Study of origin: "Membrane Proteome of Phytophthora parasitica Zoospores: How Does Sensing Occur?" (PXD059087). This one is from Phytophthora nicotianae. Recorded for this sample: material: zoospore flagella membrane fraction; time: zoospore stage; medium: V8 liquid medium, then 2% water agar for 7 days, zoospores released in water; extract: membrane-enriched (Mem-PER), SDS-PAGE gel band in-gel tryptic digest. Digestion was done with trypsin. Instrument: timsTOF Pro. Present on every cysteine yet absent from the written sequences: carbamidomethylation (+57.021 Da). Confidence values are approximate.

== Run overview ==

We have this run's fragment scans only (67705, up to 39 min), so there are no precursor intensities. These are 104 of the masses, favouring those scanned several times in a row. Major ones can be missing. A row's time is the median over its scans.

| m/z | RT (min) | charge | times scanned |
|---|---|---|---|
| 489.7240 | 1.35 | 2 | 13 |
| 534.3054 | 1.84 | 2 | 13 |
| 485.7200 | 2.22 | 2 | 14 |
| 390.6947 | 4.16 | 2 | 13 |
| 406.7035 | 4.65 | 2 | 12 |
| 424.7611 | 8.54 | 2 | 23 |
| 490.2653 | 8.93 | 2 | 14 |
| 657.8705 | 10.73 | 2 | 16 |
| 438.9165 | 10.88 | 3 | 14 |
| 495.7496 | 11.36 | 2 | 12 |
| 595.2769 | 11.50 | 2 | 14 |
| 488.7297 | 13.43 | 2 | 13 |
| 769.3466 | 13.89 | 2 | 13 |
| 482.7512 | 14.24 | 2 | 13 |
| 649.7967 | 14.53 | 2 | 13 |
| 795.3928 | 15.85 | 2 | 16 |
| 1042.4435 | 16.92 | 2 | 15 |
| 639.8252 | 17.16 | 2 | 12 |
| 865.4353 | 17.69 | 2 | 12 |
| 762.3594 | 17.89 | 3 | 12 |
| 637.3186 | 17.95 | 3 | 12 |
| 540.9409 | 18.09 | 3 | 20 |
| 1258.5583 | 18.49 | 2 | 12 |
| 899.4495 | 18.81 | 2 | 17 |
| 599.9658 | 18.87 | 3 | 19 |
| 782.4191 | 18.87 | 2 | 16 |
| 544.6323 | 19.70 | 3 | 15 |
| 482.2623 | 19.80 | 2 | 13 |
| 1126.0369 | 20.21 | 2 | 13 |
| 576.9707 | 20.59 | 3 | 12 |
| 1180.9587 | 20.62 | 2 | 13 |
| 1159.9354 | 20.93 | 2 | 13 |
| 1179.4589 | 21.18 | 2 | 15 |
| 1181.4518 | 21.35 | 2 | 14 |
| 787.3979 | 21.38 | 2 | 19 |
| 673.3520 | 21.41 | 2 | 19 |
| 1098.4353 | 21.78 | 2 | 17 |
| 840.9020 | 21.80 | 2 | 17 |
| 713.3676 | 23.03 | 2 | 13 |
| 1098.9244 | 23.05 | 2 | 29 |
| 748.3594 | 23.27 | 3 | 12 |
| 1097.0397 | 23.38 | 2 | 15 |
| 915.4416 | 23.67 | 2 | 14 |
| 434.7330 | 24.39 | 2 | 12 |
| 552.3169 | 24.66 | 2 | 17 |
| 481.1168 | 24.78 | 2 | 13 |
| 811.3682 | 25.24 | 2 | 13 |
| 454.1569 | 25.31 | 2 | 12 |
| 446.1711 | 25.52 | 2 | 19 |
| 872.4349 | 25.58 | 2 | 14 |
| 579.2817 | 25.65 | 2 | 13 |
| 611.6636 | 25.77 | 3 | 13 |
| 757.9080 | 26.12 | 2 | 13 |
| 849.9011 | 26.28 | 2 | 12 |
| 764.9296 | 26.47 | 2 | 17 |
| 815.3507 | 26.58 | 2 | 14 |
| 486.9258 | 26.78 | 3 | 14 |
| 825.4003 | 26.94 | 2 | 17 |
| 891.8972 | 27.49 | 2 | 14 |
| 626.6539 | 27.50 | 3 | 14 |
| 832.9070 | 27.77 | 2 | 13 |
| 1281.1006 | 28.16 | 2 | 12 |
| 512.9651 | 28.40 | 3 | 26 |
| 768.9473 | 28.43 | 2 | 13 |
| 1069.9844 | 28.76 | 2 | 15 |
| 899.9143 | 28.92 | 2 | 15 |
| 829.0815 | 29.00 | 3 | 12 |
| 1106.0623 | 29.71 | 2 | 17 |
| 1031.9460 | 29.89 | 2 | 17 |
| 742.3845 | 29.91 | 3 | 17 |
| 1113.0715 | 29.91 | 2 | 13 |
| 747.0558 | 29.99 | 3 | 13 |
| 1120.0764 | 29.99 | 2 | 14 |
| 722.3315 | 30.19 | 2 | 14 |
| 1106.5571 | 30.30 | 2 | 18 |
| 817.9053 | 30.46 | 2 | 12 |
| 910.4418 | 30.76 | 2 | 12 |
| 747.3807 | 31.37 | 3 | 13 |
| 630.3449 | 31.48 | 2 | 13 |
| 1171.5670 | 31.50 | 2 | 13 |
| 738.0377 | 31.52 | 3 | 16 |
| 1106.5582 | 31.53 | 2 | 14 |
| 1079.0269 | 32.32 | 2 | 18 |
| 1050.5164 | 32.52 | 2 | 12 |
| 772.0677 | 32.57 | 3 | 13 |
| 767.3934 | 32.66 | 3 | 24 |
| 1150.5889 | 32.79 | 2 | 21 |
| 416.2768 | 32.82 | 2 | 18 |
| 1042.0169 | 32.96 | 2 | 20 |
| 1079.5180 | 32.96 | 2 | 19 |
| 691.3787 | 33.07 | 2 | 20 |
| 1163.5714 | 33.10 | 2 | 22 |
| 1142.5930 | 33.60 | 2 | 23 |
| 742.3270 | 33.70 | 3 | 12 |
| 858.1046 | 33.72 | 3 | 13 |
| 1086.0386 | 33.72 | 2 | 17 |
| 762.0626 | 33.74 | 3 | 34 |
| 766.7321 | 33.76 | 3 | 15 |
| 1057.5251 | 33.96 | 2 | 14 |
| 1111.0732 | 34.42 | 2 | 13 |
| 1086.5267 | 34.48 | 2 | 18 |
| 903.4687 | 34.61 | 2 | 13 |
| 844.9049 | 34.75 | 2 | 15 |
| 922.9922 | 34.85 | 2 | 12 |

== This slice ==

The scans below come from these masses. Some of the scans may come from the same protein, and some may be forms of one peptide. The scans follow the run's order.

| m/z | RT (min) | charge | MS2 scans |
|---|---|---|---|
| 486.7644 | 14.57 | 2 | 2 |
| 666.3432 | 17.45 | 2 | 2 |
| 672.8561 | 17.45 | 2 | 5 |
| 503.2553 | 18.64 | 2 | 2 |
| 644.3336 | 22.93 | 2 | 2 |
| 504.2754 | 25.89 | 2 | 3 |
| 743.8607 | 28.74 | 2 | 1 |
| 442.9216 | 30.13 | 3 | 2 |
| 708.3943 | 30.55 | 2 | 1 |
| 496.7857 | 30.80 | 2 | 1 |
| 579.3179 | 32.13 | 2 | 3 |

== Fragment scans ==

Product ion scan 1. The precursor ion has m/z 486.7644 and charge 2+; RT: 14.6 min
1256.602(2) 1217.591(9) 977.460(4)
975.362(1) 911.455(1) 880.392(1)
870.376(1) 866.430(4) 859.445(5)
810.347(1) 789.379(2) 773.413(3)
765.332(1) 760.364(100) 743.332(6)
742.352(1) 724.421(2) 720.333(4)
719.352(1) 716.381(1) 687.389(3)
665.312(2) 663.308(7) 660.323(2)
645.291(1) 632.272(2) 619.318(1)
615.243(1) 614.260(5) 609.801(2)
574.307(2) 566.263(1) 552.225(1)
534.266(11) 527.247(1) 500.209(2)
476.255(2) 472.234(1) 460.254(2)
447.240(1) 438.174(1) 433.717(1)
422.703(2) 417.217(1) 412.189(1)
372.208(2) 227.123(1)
Assignment: IVPESWNK
Reliability: 0.95
Peak annotations:
y6 760.364
y4 534.266
y5 663.308
y6-NH3 743.332
int PESWN 614.260
y7 859.445
y6-H2O 742.352
y5-H2O 645.291
y3 447.240

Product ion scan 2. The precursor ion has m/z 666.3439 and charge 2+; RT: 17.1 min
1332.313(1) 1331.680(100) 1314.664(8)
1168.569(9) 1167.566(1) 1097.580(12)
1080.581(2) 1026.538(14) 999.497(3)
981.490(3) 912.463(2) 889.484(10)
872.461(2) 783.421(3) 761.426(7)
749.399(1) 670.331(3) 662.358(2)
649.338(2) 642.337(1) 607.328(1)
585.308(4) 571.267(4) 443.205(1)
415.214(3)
Assignment: YAAHQVLESWK
Reliability: 0.99
Peak annotations:
p 1331.680
y8 1026.538
y9 1097.580
y7 889.484
y6 761.426
b5 571.267
b9 999.497
b6 670.331
b7 783.421
b9-H2O 981.490
a4 415.214
y5 662.358
b8 912.463
y7-NH3 872.461
b4 443.205
a6 642.337
b10-H2O 1167.566

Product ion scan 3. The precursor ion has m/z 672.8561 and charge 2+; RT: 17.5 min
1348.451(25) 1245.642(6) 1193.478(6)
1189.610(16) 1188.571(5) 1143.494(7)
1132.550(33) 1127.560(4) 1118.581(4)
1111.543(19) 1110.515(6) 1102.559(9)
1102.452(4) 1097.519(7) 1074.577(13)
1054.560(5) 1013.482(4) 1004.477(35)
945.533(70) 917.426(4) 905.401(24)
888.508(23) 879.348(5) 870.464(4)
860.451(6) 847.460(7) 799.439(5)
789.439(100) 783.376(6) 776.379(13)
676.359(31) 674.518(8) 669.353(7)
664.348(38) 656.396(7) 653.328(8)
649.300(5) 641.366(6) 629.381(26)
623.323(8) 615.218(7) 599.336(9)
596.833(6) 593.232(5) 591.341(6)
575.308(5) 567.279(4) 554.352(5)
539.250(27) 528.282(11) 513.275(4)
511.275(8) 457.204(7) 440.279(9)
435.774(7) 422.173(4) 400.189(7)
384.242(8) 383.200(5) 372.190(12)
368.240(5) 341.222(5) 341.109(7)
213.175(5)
Assignment: VLQVEENEIGSK
Reliability: 0.99
Peak annotations:
p-NH3²⁺ 664.348
y9 1004.477
y10 1132.550
b10 1111.543
y7 776.379
b4 440.279
y11²⁺ 623.323
y11 1245.642
b3 341.222
b9 1054.560

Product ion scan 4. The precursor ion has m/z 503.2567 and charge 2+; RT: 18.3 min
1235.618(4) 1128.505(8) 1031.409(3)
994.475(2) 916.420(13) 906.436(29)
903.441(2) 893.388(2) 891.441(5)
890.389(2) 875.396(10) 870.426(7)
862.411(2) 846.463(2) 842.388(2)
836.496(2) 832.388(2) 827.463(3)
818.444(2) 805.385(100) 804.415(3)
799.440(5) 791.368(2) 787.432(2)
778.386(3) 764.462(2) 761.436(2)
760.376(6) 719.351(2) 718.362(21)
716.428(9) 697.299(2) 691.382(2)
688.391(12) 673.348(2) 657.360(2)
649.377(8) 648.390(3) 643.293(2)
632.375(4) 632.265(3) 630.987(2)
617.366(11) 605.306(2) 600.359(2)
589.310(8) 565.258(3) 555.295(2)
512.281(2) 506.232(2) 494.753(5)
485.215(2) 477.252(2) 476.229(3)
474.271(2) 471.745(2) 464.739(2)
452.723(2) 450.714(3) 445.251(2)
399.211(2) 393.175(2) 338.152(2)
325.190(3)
Assignment: VTSELWDR
Reliability: 0.90
Peak annotations:
y6 805.385
y7 906.436
y5 718.362
y4 589.310
y3 476.229
b5-H2O 512.281

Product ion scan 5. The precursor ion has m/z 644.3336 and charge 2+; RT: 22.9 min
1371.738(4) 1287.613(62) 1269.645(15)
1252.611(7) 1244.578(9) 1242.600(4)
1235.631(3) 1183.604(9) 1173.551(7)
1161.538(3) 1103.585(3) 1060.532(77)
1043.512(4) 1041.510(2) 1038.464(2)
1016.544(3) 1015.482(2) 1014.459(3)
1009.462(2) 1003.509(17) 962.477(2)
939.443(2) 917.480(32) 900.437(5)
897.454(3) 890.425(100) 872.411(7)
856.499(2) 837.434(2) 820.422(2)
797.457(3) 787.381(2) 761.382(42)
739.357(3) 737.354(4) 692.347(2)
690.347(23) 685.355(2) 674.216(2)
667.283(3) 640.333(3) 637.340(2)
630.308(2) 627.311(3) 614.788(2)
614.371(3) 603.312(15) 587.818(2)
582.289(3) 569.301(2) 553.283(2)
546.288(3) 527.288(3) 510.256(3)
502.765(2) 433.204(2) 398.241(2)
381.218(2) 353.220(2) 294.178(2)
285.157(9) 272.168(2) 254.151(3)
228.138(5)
Assignment: NLGIEASGLEER
Reliability: 0.99
Peak annotations:
y8 890.425
y10 1060.532
y7 761.382
y6 690.347
y9 1003.509
y5 603.312
b3 285.157
y8-H2O 872.411
b2 228.138
y10-NH3 1043.512
b5 527.288
y4 546.288
b5-NH3 510.256
b4 398.241
y3 433.204
b4-NH3 381.218
b7 685.355

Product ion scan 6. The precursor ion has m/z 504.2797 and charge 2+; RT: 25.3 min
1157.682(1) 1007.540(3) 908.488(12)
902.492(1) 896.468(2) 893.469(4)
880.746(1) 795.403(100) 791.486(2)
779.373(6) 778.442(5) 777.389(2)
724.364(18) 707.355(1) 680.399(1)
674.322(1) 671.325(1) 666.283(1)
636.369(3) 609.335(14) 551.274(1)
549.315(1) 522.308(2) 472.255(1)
Assignment: VIADSFLSR
Reliability: 0.99
Peak annotations:
y7 795.403
y6 724.364
y5 609.335
y8 908.488
y4 522.308
y7-H2O 777.389

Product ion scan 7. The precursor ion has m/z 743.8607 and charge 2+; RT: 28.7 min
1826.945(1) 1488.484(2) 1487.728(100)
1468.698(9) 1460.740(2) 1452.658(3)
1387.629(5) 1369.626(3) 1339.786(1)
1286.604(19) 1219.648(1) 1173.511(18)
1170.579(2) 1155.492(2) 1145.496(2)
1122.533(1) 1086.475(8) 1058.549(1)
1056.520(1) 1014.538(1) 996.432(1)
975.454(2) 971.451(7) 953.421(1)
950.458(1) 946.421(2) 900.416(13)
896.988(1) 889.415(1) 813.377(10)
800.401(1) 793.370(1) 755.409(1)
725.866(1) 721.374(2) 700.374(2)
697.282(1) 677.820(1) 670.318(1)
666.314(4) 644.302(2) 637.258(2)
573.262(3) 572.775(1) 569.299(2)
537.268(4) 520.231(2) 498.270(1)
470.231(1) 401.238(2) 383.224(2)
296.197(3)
Assignment: VTISDASFEFENK
Reliability: 0.99
Peak annotations:
y11 1286.604
y10 1173.511
y7 900.416
y6 813.377
y9 1086.475
y8 971.451
y12 1387.629
y5 666.314
y4 537.268
b3-H2O 296.197
y12-H2O 1369.626
y4-NH3 520.231
y10-H2O 1155.492
b6-H2O 569.299
b4-H2O 383.224
b4 401.238
y8-H2O 953.421
b9 950.458

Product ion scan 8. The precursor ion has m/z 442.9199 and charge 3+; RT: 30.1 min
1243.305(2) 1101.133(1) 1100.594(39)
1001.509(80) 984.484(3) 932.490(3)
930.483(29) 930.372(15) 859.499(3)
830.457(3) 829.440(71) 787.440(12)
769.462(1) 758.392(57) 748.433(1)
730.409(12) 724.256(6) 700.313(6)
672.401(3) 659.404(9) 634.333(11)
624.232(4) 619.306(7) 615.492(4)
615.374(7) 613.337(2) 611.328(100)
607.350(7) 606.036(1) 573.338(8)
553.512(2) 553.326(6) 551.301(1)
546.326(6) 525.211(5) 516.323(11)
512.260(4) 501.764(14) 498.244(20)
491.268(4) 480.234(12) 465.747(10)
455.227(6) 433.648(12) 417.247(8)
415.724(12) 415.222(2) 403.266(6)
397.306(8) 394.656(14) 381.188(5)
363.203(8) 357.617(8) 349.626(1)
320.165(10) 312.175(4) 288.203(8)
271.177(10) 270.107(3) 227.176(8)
Assignment: LLVATAFLEGHR
Reliability: 0.90
Peak annotations:
y5 611.328
y9 1001.509
y7 829.440
y6 758.392
y10 1100.594
y8 930.483
y4 498.244
y4-H2O 480.234
y8²⁺ 465.747
b2 227.176
y11²⁺ 607.350
y2 312.175
y9-NH3 984.484
y7²⁺ 415.222

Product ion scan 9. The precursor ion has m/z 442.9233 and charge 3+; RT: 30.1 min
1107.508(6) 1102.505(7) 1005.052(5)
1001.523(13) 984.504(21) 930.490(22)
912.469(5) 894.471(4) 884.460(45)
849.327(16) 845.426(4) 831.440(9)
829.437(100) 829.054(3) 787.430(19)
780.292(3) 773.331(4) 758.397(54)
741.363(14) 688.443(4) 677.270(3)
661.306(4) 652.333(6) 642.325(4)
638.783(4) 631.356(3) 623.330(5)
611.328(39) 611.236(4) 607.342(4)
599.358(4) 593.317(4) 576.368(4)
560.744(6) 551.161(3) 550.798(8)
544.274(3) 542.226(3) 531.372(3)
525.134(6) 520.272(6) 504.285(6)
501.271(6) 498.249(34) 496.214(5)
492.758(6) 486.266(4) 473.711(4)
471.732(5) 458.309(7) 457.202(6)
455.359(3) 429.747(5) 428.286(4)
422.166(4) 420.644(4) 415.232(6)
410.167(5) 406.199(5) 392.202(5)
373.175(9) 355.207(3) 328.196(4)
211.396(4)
The same precursor as scan 8 and at about the same time. Shared peaks include that scan's y4, y5, y6, y7, y8, y9 and y11²⁺.
Assignment: LLVATAFLEGHR
Reliability: 0.99
Peak annotations:
y7 829.437
y6 758.397
y5 611.328
y4 498.249
y8 930.490
y9-NH3 984.504
y6-NH3 741.363
y9 1001.523
y10²⁺ 550.798
y9-NH3²⁺ 492.758
y9²⁺ 501.271
y8-H2O 912.469
y5-H2O 593.317
y11²⁺ 607.342

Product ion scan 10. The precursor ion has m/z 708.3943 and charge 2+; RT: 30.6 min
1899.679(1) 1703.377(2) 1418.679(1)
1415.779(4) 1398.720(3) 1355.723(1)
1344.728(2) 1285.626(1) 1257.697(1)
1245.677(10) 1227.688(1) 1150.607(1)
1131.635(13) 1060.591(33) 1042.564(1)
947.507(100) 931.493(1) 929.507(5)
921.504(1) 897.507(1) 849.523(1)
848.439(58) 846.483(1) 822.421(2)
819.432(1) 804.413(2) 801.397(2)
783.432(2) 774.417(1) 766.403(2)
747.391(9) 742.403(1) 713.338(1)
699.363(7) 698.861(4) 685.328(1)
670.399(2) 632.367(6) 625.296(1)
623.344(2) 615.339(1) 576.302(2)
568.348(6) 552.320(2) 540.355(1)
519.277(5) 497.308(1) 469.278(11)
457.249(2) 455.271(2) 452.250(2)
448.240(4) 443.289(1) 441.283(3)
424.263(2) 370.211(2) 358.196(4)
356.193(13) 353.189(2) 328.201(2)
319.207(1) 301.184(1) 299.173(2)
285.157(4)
Assignment: AVNAIVTDLAETAK
Reliability: 0.99
Peak annotations:
y9 947.507
y8 848.439
y10 1060.591
y11 1131.635
b4 356.193
b5 469.278
y12 1245.677
y7 747.391
y6 632.367
b6 568.348
y5 519.277
y9-H2O 929.507
p 1415.779
y4 448.240
b3 285.157
a5 441.283
int NAI 299.173
y12²⁺ 623.344
b5-NH3 452.250
a4 328.201
y13 1344.728
b8-H2O 766.403
a6 540.355
y6-NH3 615.339
b9 897.507
y3-H2O 301.184

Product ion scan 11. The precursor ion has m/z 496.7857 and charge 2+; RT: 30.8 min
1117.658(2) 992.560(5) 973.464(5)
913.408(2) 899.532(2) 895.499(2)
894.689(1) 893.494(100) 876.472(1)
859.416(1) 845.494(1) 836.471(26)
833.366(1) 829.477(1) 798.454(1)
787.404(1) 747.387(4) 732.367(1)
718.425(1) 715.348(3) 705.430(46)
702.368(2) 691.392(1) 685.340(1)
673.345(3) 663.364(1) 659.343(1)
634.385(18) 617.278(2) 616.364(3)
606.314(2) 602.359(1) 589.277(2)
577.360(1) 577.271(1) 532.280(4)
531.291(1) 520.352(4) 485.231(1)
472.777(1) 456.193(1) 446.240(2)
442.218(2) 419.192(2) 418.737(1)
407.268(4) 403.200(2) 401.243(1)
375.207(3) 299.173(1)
Assignment: VGMANLFIK
Reliability: 0.99
Peak annotations:
y8 893.494
y6 705.430
y7 836.471
y5 634.385
p 992.560
y3 407.268
y4 520.352
b7-H2O 715.348
int ANLF 446.240
int ANL 299.173
y8-NH3 876.472
y7²⁺ 418.737
b5-NH3 456.193

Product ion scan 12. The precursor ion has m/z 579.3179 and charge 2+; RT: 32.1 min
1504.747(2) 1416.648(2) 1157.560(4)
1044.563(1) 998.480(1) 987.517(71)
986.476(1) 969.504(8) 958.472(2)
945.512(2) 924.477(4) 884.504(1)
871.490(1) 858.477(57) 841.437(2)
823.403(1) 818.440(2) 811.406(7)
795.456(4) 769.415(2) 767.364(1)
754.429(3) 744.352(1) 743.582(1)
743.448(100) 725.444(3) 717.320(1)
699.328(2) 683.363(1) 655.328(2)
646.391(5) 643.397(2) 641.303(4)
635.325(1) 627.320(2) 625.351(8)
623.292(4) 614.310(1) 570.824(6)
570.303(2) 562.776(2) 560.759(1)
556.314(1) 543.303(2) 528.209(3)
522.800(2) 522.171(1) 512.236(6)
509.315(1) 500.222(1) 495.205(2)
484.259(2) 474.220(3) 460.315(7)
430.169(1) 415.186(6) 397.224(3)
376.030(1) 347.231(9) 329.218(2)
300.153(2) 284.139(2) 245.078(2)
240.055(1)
Assignment: GLEDPWILSK
Reliability: 0.99
Peak annotations:
y6 743.448
y8 987.517
y7 858.477
y3 347.231
y8-H2O 969.504
y4 460.315
b7 811.406
b4 415.186
b5 512.236
y5 646.391
b8 924.477
int PWI 397.224
y6-H2O 725.444
int EDPW 528.209
int PW 284.139
p-H2O²⁺ 570.303
y7-NH3 841.437
int ED 245.078
b3 300.153
y3-H2O 329.218

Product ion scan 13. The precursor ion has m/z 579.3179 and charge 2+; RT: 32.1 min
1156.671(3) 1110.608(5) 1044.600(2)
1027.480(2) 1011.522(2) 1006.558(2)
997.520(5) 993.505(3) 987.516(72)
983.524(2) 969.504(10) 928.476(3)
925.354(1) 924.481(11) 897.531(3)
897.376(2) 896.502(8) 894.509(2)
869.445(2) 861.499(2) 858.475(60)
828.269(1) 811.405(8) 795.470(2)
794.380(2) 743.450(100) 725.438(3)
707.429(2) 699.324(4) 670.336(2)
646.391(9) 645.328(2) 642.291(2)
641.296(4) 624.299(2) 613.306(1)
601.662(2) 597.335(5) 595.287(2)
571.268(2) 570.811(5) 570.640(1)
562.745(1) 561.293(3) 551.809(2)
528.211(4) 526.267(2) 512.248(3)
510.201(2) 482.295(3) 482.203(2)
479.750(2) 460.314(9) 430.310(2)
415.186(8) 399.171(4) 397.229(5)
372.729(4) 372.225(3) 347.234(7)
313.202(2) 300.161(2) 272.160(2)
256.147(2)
The same precursor as scan 12 and at about the same time. Shared peaks include scan 12's b7, b8, y3, y4, y5, y6, y7 and y8.
Assignment: GLEDPWILSK
Reliability: 0.99
Peak annotations:
y6 743.450
y8 987.516
y7 858.475
b8 924.481
y8-H2O 969.504
y5 646.391
y4 460.314
b7 811.405
b4 415.186
y3 347.234
p-NH3²⁺ 570.811
int DPW 399.171
int EDPW 528.211
b9-H2O 993.505
y6²⁺ 372.225
y6-H2O 725.438
a3 272.160
b3 300.161
b9 1011.522
a9 983.524

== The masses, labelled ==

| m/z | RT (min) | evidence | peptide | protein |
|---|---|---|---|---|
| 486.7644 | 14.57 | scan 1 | IVPESWNK | Secondary thiamine-phosphate synthase enzyme (W2NBQ3) |
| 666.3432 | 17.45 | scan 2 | YAAHQVLESWK | Exocyst subunit Exo70 family protein (W2NI23) |
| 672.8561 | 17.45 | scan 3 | VLQVEENEIGSK | Uncharacterized protein (A0A0W8DJV1) |
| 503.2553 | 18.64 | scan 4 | VTSELWDR | Fungal lipase-like domain-containing protein (W2NYG5) |
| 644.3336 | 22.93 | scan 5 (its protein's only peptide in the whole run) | NLGIEASGLEER | Hikeshi protein (A0A0W8C3P0) (rests on one peptide) |
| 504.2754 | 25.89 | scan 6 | VIADSFLSR | Uncharacterized protein (A0A0W8DJV1) |
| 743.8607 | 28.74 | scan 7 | VTISDASFEFENK | Uncharacterized protein (A0A0W8DJV1) |
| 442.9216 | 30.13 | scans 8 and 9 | LLVATAFLEGHR | Exocyst subunit Exo70 family protein (W2NI23) |
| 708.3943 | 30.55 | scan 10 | AVNAIVTDLAETAK | Exocyst subunit Exo70 family protein (W2NI23) |
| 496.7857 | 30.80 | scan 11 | VGMANLFIK | Secondary thiamine-phosphate synthase enzyme (W2NBQ3) |
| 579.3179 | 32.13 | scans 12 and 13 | GLEDPWILSK | Exocyst subunit Exo70 family protein (W2NI23) |

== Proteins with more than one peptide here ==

- Scans 1 and 11: 2 peptides of Secondary thiamine-phosphate synthase enzyme (L914_09739, W2NBQ3). These scans cover residues 37-45 and 72-79 of its 150 residues.
- Scans 2, 8, 9, 10, 12 and 13: 4 peptides of Exocyst subunit Exo70 family protein (L914_07157, W2NI23). These scans cover residues 105-116, 261-271 and 320-343 of its 611 residues.
- Scans 3, 6 and 7: 3 peptides of Uncharacterized protein (AM588_10006275, A0A0W8DJV1). These scans cover residues 633-644, 750-762 and 808-816 of its 1163 residues.